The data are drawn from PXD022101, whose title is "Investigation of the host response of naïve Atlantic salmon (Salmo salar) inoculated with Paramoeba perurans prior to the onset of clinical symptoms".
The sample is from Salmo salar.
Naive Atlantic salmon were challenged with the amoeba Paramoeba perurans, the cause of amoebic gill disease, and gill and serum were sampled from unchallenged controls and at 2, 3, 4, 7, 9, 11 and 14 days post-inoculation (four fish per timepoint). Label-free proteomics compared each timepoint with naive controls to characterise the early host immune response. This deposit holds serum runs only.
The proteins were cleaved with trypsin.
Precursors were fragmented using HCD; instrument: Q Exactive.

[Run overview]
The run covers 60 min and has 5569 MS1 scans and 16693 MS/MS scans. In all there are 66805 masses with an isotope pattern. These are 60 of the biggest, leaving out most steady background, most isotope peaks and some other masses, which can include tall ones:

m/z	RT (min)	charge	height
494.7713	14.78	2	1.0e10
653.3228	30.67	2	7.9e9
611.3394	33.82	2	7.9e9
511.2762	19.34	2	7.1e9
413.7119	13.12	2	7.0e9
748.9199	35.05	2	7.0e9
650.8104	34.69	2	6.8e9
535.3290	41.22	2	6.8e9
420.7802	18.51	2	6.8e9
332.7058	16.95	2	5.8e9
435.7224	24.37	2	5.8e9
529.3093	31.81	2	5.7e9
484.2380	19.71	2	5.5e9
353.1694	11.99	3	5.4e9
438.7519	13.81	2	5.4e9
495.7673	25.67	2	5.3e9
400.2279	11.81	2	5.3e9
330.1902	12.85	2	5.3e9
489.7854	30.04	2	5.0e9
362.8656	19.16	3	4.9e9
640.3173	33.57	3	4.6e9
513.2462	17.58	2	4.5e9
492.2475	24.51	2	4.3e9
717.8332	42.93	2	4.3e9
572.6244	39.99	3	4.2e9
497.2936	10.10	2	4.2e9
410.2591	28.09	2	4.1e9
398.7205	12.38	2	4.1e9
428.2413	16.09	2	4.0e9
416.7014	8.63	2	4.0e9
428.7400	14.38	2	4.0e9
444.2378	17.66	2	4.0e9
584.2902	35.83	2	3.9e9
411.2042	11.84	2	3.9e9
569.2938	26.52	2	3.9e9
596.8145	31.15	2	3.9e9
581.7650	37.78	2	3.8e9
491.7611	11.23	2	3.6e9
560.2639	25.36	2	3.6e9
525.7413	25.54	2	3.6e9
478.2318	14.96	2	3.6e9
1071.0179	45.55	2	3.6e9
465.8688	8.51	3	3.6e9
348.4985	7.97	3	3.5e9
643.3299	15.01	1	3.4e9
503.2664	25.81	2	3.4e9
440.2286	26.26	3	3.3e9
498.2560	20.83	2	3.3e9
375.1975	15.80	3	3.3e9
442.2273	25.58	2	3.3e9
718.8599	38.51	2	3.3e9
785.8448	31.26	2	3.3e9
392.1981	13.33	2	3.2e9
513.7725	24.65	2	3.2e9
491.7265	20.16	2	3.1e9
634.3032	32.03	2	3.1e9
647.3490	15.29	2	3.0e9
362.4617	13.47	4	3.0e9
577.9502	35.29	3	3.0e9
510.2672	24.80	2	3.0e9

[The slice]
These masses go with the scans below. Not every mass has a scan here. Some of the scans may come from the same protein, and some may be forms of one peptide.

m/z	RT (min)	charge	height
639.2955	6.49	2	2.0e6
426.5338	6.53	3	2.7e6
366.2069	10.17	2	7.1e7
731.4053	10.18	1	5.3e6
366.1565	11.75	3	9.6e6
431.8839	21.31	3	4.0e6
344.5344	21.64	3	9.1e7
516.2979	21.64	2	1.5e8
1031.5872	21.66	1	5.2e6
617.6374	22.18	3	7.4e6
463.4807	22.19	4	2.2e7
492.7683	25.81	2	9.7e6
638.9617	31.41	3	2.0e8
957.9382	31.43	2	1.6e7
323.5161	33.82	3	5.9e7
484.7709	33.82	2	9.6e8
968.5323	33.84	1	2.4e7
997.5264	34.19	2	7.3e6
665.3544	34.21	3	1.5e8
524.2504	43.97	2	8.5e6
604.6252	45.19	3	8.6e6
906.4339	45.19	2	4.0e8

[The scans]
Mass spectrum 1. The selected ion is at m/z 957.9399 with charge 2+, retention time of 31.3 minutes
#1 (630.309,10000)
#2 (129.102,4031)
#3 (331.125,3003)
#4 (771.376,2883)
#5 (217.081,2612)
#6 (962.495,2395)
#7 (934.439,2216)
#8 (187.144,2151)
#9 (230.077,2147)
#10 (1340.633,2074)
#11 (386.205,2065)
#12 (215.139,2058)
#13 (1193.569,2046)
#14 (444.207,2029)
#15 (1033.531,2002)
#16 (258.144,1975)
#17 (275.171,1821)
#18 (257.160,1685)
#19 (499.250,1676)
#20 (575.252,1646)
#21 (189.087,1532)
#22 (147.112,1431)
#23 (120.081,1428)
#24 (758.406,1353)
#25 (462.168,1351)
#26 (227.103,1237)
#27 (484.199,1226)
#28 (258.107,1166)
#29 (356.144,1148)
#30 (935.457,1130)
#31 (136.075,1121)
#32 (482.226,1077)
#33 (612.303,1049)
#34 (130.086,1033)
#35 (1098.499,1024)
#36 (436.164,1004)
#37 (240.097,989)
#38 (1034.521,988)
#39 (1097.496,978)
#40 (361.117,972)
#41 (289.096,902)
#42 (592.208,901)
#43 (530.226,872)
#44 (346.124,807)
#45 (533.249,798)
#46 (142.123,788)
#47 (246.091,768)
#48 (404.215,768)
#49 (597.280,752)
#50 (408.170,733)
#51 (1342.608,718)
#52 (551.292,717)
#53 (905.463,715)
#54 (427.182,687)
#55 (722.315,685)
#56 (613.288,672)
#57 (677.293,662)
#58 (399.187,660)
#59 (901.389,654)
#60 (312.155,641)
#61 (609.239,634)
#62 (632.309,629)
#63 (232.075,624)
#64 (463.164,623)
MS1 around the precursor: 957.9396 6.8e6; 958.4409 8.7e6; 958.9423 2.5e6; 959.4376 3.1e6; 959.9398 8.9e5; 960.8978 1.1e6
Peak labels:
120.081: immonium F
129.102: y1-18
130.086: y1-17
147.112: y1
187.144: a2
189.087: int. TD-28
215.139: b2
217.081: int. TD
227.103: int. PE
230.077: int. DN
232.075: int. C[+57.0215]A
240.097: int. EQ-18
246.091: int. NM
257.160: y2-18
258.107: int. EQ
258.144: y2-17
275.171: y2
289.096: int. C[+57.0215]AG
312.155: b3-18
331.125: int. TDN
356.144: int. PEE
361.117: int. DNM
386.205: y3-18
404.215: y3
427.182: b4-17
436.164: int. FC[+57.0215]AG
444.207: b4
462.168: int. TDNM
484.199: int. PEEQ
533.249: y4
575.252: b5
597.280: y10(2+)
612.303: y5-18
613.288: y5-17
630.309: y5
722.315: b6
758.406: y6
901.389: y15(2+)
905.463: y7
962.495: y8
1033.531: y9
1193.569: y10
1340.633: y11
Likeliest peptide: ITDNMFC[+57.0215]AGFKPEEQK (high, 99%)
Source protein: Prothrombin (LOC106561958, A0A1S3KUC3)

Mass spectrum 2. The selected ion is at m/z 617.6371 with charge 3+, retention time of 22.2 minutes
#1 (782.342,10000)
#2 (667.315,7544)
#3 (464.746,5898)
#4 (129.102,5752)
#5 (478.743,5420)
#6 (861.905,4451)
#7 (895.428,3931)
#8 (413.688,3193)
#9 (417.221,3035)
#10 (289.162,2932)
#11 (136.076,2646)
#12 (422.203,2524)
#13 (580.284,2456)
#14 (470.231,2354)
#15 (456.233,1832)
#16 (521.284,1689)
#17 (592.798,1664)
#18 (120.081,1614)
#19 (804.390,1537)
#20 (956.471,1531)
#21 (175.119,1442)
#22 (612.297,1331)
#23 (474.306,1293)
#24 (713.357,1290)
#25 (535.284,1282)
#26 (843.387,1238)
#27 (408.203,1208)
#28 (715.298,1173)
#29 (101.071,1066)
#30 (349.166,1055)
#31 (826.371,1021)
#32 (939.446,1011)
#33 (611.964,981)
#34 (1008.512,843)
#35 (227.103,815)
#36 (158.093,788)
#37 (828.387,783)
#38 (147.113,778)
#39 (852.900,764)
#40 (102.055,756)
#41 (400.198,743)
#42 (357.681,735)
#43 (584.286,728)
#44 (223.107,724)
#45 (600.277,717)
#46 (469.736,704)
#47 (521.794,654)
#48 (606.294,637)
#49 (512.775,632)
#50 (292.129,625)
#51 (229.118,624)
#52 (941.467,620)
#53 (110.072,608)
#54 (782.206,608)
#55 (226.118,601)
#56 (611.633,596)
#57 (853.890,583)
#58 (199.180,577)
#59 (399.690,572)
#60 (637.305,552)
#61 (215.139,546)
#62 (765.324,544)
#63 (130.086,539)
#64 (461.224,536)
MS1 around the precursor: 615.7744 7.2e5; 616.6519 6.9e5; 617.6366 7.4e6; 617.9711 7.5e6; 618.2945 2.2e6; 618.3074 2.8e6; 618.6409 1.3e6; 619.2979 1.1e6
Peak labels:
101.071: immonium Q
102.055: immonium E
136.076: immonium Y
158.093: y1-17
175.119: y1
226.118: b2-18
227.103: b2-17
229.118: int. ID
289.162: y3
292.129: int. YQ
349.166: b6-17(2+)
357.681: b6(2+)
400.198: y4-17
413.688: b7-17(2+)
417.221: y4
422.203: b7(2+)
469.736: b8-18(2+)
470.231: b8-17(2+)
478.743: b8(2+)
535.284: b9(2+)
580.284: y5
584.286: b10-17(2+)
592.798: b10(2+)
611.633: p-18(3+)
611.964: p-17(3+)
612.297: p-17(3+) 13C
667.315: y6
765.324: y7-17
782.342: y7
804.390: y14(2+)
826.371: b7-17
843.387: b7
852.900: y15-18(2+)
861.905: y15(2+)
895.428: y8
939.446: b8-17
956.471: b8
1008.512: y9
Likeliest peptide: KDGREQELIDSYQGGR (high, 99%)
Source protein: Prothrombin (LOC106561958, A0A1S3KUC3)

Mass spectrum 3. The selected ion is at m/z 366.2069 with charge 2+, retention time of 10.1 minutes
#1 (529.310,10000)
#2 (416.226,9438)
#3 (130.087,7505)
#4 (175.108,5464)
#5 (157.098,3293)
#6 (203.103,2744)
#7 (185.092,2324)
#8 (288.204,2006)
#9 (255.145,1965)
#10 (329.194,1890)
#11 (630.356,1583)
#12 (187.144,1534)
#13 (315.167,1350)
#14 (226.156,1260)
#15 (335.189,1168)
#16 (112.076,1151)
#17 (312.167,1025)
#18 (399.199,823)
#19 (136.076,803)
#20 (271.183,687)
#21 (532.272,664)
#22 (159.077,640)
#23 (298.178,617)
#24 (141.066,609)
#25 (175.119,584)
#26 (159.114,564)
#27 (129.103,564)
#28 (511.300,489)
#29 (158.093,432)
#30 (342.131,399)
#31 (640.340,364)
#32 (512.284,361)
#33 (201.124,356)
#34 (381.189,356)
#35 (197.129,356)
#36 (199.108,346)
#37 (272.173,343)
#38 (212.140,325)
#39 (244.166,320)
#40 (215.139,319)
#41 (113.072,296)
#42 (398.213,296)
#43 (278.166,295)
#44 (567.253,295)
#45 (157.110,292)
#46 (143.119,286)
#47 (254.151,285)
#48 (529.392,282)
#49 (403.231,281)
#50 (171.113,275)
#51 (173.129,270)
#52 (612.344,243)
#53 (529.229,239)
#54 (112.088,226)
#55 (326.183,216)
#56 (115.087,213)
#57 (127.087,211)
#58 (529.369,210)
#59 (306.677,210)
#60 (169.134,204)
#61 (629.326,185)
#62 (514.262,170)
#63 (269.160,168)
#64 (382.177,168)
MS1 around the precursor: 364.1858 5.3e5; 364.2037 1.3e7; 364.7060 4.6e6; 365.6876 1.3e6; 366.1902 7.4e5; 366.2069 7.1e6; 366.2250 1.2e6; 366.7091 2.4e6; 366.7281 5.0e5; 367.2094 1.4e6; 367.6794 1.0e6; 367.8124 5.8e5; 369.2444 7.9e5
Peak labels:
112.088: immonium R-17
157.110: y1-18
158.093: y1-17
173.129: int. LS-28
175.108: a2
175.119: y1
185.092: b2-18
187.144: int. TL-28
197.129: int. TL-18
201.124: int. LS
203.103: b2
215.139: int. TL
255.145: y2-17
272.173: y2
298.178: b3-18
306.677: y6-18(2+)
312.167: y3-17
329.194: y3
398.213: y4-18
399.199: y4-17
416.226: y4
511.300: y5-18
512.284: y5-17
529.310: y5
612.344: y6-18
630.356: y6
Likeliest peptide: TTLSGPR (high, 99%)
Source protein: Prothrombin (LOC106561958, A0A1S3KUC3)

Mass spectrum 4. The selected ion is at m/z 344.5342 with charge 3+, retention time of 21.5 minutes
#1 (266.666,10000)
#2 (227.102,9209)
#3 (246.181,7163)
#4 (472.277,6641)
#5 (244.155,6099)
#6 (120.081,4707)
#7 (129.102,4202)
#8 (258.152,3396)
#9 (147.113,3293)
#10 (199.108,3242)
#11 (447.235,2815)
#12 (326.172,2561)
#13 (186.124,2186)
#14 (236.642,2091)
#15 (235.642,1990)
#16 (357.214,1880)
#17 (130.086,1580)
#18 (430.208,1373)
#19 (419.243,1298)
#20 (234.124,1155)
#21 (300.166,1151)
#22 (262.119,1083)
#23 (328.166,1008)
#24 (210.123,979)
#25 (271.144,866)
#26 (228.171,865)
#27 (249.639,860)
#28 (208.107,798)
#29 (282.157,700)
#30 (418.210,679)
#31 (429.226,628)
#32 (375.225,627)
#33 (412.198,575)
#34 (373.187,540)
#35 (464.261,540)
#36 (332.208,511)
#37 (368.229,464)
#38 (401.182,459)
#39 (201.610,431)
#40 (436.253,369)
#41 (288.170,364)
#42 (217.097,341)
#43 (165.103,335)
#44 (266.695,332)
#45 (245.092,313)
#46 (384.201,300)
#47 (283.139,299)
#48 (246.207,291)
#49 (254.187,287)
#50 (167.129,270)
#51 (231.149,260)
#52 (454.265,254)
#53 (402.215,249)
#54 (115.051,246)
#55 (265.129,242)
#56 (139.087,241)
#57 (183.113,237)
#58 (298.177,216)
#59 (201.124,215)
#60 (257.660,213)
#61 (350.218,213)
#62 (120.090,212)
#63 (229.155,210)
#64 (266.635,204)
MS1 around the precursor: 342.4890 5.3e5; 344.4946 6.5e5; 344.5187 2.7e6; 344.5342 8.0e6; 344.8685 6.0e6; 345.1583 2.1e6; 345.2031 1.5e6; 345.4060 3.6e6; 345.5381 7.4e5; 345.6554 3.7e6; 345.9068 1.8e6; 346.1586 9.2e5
Peak labels:
120.081: immonium F
129.102: y1-18
130.086: y1-17
147.113: y1
186.124: b2
228.171: y2-18
229.155: y2-17
236.642: y4(2+)
246.181: y2
282.157: b3-18
283.139: b3-17
300.166: b3
326.172: int. PEV
357.214: y3-18
375.225: y3
419.243: a4
429.226: b4-18
430.208: b4-17
447.235: b4
454.265: y4-18
472.277: y4
Likeliest peptide: GKNFIPEVK (high, 99%)
Source protein: Prothrombin (LOC106561958, A0A1S3KUC3)

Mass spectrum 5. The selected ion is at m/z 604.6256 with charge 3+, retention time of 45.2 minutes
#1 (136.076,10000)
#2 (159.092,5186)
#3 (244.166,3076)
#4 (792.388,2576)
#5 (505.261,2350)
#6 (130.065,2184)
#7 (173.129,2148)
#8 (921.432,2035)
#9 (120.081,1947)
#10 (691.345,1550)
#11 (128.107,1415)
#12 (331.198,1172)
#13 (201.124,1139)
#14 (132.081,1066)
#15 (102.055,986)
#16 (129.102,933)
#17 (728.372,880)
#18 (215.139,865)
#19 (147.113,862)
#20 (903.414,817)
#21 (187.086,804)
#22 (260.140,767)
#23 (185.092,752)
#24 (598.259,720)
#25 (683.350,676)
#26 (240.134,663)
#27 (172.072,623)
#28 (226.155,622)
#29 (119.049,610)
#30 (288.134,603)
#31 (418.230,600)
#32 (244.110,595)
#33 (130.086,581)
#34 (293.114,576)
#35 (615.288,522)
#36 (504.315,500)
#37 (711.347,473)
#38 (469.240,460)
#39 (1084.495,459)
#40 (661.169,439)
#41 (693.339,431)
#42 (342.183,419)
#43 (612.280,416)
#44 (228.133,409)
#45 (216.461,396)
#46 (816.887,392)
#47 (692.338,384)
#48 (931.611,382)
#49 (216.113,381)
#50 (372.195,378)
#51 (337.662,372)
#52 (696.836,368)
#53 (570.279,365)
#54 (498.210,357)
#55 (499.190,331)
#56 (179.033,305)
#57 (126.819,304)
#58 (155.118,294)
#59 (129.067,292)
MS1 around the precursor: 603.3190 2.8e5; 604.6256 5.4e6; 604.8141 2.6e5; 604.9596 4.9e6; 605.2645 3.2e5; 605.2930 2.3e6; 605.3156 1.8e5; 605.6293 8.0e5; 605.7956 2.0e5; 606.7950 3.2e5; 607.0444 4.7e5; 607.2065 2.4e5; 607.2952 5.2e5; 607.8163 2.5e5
Peak labels:
102.055: immonium E
129.102: y1-18
130.086: y1-17
136.076: immonium Y
147.113: y1
159.092: immonium W
172.072: int. GN
173.129: a2
185.092: int. SP
201.124: b2
216.113: int. GW-28
226.155: y2-18
228.133: int. NL
240.134: b3-18
244.110: int. GW
244.166: y2
260.140: int. TW-28
288.134: int. TW
293.114: int. YE
331.198: y3
337.662: y6-17(2+)
418.230: y4
505.261: y5
598.259: b6-17
615.288: b6
691.345: y6
711.347: b7-17
728.372: b7
792.388: y7
903.414: y8-18
921.432: y8
1084.495: y9
Likeliest peptide: VTGWGNLYETWSSSPK (high, 99%)
Source protein: Prothrombin (LOC106561958, A0A1S3KUC3)

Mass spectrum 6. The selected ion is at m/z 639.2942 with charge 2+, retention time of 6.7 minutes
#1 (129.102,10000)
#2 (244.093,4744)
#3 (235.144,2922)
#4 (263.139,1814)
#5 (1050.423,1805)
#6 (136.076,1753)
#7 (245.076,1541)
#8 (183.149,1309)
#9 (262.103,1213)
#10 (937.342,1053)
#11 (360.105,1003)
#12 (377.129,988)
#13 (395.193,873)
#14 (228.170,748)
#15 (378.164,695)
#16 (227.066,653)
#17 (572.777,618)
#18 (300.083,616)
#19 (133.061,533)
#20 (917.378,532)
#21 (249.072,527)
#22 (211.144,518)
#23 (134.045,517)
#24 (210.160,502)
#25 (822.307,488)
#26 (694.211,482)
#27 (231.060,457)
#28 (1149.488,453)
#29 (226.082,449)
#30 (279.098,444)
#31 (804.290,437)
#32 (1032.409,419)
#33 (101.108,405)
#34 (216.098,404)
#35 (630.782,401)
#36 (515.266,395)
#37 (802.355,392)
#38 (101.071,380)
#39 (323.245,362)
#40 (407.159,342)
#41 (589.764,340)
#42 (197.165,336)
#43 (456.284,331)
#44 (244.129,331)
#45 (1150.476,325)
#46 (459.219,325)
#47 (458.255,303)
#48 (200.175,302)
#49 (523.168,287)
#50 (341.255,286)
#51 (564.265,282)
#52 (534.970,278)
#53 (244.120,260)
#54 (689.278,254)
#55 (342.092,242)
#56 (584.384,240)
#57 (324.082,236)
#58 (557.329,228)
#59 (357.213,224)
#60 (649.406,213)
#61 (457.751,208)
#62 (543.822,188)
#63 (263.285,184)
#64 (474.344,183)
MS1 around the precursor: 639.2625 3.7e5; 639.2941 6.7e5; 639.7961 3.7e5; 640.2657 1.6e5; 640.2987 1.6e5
Peak labels:
101.108: a1
134.045: y1
200.175: a2
210.160: b2-18
211.144: b2-17
216.098: int. TGG
228.170: b2
231.060: y2-18
249.072: y2
323.245: b3-18
341.255: b3
357.213: int. IDK
456.284: b4
457.751: b9(2+)
515.266: b10(2+)
564.265: b11-17(2+)
572.777: b11(2+)
584.384: b5
630.782: p-17(2+)
694.211: y7
804.290: y8-18
822.307: y8
937.342: y9
1032.409: y10-18
1050.423: y10
1149.488: y11
Likeliest peptide: KVIDKTGGDDDD (high, 99%)
Source protein: Prothrombin (LOC106561958, A0A1S3KUC3)

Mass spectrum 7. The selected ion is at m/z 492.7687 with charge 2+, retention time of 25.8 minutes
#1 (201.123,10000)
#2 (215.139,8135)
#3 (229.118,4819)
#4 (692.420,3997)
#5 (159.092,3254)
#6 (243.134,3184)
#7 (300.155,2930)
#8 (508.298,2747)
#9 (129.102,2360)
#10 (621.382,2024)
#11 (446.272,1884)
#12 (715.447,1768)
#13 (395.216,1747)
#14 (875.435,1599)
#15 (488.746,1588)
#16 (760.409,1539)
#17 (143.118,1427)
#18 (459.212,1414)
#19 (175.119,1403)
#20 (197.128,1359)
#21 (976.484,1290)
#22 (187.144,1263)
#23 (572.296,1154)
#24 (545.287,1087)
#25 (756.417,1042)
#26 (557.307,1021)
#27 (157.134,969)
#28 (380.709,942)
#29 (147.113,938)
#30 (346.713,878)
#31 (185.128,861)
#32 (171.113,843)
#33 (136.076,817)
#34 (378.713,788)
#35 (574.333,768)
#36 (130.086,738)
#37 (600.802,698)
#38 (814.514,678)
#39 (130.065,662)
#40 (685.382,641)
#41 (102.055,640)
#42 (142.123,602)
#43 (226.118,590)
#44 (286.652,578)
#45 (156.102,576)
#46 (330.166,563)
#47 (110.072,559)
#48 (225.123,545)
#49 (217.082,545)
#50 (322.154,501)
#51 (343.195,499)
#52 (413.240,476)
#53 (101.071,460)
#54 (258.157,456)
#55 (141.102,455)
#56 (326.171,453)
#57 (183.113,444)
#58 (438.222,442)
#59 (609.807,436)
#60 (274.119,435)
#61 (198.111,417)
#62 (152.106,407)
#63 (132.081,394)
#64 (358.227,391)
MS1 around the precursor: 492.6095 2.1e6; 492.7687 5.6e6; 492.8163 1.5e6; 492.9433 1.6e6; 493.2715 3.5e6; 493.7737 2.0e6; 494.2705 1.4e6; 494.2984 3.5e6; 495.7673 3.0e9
Peak labels:
110.072: immonium H
175.119: y1
201.123: a2
229.118: b2
258.157: y2-64
286.652: y4(2+)
300.155: b3
322.154: y2
343.195: y5(2+)
346.713: y6-64(2+)
378.713: y6(2+)
395.216: y3-64
413.240: b4
459.212: y3
508.298: y4-64
572.296: y4
621.382: y5-64
685.382: y5
692.420: y6-64
756.417: y6
Likeliest peptide: DIALLHM[+15.9949]R (high, 99%)
Source protein: Prothrombin (LOC106561958, A0A1S3KUC3)

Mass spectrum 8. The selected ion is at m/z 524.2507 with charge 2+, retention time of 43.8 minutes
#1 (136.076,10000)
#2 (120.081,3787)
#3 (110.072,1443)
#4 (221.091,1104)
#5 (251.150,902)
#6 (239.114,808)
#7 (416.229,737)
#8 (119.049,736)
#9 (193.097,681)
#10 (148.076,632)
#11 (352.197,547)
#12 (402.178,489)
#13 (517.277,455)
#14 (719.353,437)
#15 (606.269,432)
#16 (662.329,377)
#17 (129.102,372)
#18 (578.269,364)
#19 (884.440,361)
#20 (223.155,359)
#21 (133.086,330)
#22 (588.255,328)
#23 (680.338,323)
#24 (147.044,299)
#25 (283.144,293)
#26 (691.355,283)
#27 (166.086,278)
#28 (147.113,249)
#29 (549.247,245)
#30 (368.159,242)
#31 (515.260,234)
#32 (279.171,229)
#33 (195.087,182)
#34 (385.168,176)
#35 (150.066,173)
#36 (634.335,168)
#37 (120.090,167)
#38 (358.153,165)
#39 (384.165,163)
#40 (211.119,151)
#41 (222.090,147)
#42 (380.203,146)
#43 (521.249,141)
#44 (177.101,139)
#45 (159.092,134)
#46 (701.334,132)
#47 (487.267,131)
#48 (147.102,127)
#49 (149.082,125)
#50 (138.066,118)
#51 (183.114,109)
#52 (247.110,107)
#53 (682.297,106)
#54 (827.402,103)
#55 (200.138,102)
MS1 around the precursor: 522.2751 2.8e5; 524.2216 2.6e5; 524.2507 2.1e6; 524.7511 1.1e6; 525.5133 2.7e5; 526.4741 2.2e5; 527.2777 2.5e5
Peak labels:
110.072: immonium H
120.081: immonium F
136.076: immonium Y
148.076: y1-18
166.086: y1
193.097: a2
211.119: int. TH-28
221.091: b2
223.155: int. HL-28
239.114: int. TH
251.150: int. HL
279.171: y2
352.197: int. THL
368.159: b3
384.165: int. YTH-18
385.168: b6(2+)
402.178: int. YTH
416.229: y3
515.260: int. YTHL
517.277: y4
549.247: int. FYTH
662.329: y5-18
680.338: y5
827.402: y6
884.440: y7
Likeliest peptide: YGFYTHLF (high, 99%)
Source protein: Prothrombin (LOC106561958, A0A1S3KUC3)

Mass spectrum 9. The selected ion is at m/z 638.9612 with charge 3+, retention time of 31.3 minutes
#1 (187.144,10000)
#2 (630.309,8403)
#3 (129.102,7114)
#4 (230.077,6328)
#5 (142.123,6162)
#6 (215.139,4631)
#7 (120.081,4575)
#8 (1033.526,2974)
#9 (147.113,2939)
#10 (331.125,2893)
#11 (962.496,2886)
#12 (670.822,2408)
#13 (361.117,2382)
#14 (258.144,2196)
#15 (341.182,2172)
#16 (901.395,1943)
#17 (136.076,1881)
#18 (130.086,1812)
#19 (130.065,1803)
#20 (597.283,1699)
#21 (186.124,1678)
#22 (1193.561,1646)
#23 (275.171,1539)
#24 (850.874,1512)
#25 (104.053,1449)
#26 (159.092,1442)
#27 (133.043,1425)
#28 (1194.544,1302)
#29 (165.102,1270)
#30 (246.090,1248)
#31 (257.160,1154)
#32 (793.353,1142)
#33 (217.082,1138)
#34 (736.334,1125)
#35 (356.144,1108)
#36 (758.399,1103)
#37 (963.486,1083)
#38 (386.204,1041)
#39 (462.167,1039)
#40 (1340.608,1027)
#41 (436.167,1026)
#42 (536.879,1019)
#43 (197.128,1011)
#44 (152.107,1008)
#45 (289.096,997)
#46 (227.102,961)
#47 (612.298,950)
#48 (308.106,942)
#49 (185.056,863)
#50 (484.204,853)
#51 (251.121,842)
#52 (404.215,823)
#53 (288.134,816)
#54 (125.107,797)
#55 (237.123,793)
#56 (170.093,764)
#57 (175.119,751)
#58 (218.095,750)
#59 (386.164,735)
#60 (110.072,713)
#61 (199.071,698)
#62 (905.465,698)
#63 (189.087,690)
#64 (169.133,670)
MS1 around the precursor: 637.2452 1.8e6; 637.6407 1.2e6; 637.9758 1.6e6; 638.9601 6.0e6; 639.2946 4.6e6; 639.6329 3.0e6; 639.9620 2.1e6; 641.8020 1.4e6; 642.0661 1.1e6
Same neutral mass as scan 1, in a different charge state and at about the same time. Recurring here: scan 1's y6, y7, y8, y9, y10, y10(2+), y11 and y15(2+).
Peak labels:
104.053: immonium M
120.081: immonium F
129.102: y1-18
130.086: y1-17
133.043: immonium C(cam)
147.113: y1
187.144: a2
189.087: int. TD-28
197.128: b2-18
199.071: int. TD-18
215.139: b2
217.082: int. TD
218.095: int. NM-28
227.102: int. PE
230.077: int. DN
246.090: int. NM
257.160: y2-18
258.144: y2-17
275.171: y2
289.096: int. C[+57.0215]AG
308.106: int. FC[+57.0215]
331.125: int. TDN
356.144: int. PEE
361.117: int. DNM
386.204: y3-18
404.215: y3
436.167: int. FC[+57.0215]AG
462.167: int. TDNM
484.204: int. PEEQ
597.283: y10(2+)
612.298: y5-18
630.309: y5
670.822: y11(2+)
736.334: y12(2+)
758.399: y6
793.353: y13(2+)
850.874: y14(2+)
901.395: y15(2+)
905.465: y7
962.496: y8
1033.526: y9
1193.561: y10
1340.608: y11
Likeliest peptide: ITDNMFC[+57.0215]AGFKPEEQK (high, 99%)
Source protein: Prothrombin (LOC106561958, A0A1S3KUC3)

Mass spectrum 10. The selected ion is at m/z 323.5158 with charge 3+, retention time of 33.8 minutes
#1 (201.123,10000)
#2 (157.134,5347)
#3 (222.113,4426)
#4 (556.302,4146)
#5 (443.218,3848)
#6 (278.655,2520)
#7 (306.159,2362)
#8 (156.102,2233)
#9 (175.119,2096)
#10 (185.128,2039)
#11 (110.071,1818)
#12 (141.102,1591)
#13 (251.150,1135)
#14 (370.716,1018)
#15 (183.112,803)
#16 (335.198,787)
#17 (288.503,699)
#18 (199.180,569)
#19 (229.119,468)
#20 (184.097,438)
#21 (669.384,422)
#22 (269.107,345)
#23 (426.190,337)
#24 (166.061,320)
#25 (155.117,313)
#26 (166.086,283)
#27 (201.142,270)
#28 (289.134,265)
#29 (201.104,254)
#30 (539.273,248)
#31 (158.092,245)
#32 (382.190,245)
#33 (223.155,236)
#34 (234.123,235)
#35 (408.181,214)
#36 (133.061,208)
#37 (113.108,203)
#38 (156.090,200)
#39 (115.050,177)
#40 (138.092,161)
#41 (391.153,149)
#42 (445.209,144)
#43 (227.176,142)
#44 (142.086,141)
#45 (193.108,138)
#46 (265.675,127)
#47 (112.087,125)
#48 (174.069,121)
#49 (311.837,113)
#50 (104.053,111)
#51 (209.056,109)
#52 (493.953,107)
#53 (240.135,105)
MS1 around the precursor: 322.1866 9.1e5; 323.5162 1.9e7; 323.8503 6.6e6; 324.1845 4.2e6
Relative to scan 7, this peptide measures about 16.00 Da lighter. The peaks in common include scan 7's b2 and y1. Moved by the same mass, divided by the ion's charge: scan 7's y2 to 306.159, y3 to 443.218, y4 to 556.302, y4(2+) to 278.655, y5 to 669.384.
Peak labels:
104.053: immonium M
110.071: immonium H
112.087: immonium R-17
157.134: int. IA-28
158.092: y1-17
175.119: y1
185.128: int. IA
199.180: int. LL-28
201.123: a2
222.113: y3(2+)
223.155: int. LH-28
227.176: int. LL
229.119: b2
251.150: int. LH
269.107: int. HM
278.655: y4(2+)
289.134: y2-17
306.159: y2
335.198: y5(2+)
370.716: y6(2+)
382.190: int. LHM
426.190: y3-17
443.218: y3
539.273: y4-17
556.302: y4
669.384: y5
Likeliest peptide: DIALLHMR (high, 99%)
Source protein: Prothrombin (LOC106561958, A0A1S3KUC3)

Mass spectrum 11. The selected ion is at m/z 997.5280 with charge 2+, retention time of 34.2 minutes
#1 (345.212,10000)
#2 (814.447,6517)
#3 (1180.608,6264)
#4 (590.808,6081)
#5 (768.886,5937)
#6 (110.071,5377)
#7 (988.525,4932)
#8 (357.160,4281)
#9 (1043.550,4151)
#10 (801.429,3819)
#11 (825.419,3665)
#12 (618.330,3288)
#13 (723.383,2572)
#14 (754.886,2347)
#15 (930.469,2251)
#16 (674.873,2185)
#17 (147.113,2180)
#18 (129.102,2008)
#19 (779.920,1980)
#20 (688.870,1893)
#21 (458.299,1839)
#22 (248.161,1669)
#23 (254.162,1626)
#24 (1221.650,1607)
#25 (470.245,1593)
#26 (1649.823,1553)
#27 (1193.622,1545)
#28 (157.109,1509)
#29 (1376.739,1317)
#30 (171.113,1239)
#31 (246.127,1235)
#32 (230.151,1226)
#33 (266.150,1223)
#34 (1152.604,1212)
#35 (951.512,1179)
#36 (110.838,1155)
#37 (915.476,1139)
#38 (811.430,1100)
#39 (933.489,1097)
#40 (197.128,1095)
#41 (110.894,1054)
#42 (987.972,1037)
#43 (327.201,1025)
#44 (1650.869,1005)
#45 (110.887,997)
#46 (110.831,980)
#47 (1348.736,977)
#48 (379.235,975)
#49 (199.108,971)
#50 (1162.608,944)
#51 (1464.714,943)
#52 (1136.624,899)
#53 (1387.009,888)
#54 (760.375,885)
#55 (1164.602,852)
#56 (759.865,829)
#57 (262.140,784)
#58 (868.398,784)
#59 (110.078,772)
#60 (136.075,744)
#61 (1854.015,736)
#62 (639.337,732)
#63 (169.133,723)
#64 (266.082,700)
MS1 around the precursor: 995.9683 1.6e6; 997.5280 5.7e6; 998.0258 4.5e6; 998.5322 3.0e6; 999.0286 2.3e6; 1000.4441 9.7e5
Peak labels:
110.071: immonium H
129.102: y1-18
147.113: y1
169.133: int. PV-28
171.113: int. PT-28
197.128: int. PV
199.108: int. PT
230.151: y2-18
248.161: y2
254.162: b2
327.201: y3-18
345.212: y3
357.160: int. PVC[+57.0215]
458.299: y4
470.245: int. PVC[+57.0215]L
590.808: b10(2+)
618.330: y5
639.337: b11(2+)
688.870: b12(2+)
759.865: b13-18(2+)
760.375: b13-17(2+)
768.886: b13(2+)
801.429: b7
814.447: y7
825.419: b14(2+)
915.476: b16-18(2+)
930.469: b8
933.489: y8-18
951.512: y8
988.525: p-18(2+)
1043.550: b9
1162.608: b10-18
1180.608: b10
1193.622: y10
1348.736: a12
1376.739: b12
1649.823: b14
Likeliest peptide: RPIAFTDEIHPVC[+57.0215]LPTK (high, 99%)
Source protein: Prothrombin (LOC106561958, A0A1S3KUC3)

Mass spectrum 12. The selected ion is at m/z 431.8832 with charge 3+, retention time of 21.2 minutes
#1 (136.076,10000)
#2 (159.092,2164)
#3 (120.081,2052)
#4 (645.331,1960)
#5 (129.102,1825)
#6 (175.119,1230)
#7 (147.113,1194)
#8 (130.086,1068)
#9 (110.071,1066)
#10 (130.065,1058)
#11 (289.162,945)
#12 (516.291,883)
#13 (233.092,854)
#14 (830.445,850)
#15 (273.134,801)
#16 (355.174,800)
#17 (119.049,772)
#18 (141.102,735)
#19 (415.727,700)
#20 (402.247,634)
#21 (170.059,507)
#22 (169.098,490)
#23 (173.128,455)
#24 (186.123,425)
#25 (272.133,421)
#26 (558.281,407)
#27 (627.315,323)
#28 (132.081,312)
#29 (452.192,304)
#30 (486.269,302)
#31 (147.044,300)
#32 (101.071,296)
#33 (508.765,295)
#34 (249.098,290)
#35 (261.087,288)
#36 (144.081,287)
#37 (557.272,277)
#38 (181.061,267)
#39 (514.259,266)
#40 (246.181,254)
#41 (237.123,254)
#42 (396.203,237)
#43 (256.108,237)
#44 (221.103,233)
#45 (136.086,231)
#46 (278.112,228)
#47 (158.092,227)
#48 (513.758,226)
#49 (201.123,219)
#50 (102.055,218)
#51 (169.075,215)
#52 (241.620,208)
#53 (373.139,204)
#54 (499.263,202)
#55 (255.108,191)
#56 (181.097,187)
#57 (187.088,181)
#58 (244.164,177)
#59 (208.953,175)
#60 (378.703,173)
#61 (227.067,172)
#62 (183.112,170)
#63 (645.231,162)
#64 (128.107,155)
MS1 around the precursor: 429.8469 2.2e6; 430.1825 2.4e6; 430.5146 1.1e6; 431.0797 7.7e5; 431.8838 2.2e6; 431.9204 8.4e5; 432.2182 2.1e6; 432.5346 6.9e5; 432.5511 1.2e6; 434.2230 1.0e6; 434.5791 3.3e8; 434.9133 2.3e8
Peak labels:
102.055: immonium E
136.076: immonium Y
158.092: y1-17
159.092: immonium W
175.119: y1
261.087: b2-17
272.133: y2-17
278.112: b2
289.162: y2
402.247: y3
415.727: y6(2+)
499.263: y4-17
508.765: y7(2+)
516.291: y4
557.272: y8-17(2+)
627.315: y5-18
645.331: y5
830.445: y6
Likeliest peptide: YNWK[+57.0215]ENLNR (medium, 75%); alternatively another sequence or form (very low, 25%)
Source protein: Prothrombin (LOC106561958, A0A1S3KUC3), if the peptide is right

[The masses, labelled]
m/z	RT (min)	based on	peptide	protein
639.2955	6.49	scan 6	KVIDKTGGDDDD	Prothrombin (A0A1S3KUC3)
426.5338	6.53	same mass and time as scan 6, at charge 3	KVIDKTGGDDDD	Prothrombin (A0A1S3KUC3)
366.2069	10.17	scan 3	TTLSGPR	Prothrombin (A0A1S3KUC3)
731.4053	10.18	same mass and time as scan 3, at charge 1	TTLSGPR	Prothrombin (A0A1S3KUC3)
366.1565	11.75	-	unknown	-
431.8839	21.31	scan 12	YNWK[+57.0215]ENLNR (uncertain)	Prothrombin (A0A1S3KUC3), if the peptide is right
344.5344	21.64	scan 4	GKNFIPEVK	Prothrombin (A0A1S3KUC3)
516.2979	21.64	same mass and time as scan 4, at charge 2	GKNFIPEVK	Prothrombin (A0A1S3KUC3)
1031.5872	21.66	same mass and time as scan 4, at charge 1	GKNFIPEVK	Prothrombin (A0A1S3KUC3)
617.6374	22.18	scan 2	KDGREQELIDSYQGGR	Prothrombin (A0A1S3KUC3)
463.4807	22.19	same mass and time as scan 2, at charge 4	KDGREQELIDSYQGGR	Prothrombin (A0A1S3KUC3)
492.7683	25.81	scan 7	DIALLHM[+15.9949]R	Prothrombin (A0A1S3KUC3)
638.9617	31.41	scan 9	ITDNMFC[+57.0215]AGFKPEEQK	Prothrombin (A0A1S3KUC3)
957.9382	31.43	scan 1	ITDNMFC[+57.0215]AGFKPEEQK	Prothrombin (A0A1S3KUC3)
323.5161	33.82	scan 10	DIALLHMR	Prothrombin (A0A1S3KUC3)
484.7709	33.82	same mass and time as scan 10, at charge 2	DIALLHMR	Prothrombin (A0A1S3KUC3)
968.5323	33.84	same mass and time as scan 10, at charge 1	DIALLHMR	Prothrombin (A0A1S3KUC3)
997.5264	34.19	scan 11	RPIAFTDEIHPVC[+57.0215]LPTK	Prothrombin (A0A1S3KUC3)
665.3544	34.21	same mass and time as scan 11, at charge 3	RPIAFTDEIHPVC[+57.0215]LPTK	Prothrombin (A0A1S3KUC3)
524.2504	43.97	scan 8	YGFYTHLF	Prothrombin (A0A1S3KUC3)
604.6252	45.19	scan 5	VTGWGNLYETWSSSPK	Prothrombin (A0A1S3KUC3)
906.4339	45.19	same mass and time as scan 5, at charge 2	VTGWGNLYETWSSSPK	Prothrombin (A0A1S3KUC3)

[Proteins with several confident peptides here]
- Scans 1, 2, 3, 4, 5, 6, 7, 8, 9, 10 and 11: 9 peptides of Prothrombin (LOC106561958, A0A1S3KUC3). These scans cover residues 250-258, 311-317, 345-360, 459-483, 498-513, 540-555, 596-603 and 611-622 of its 622 residues. Scan 12 may belong here too.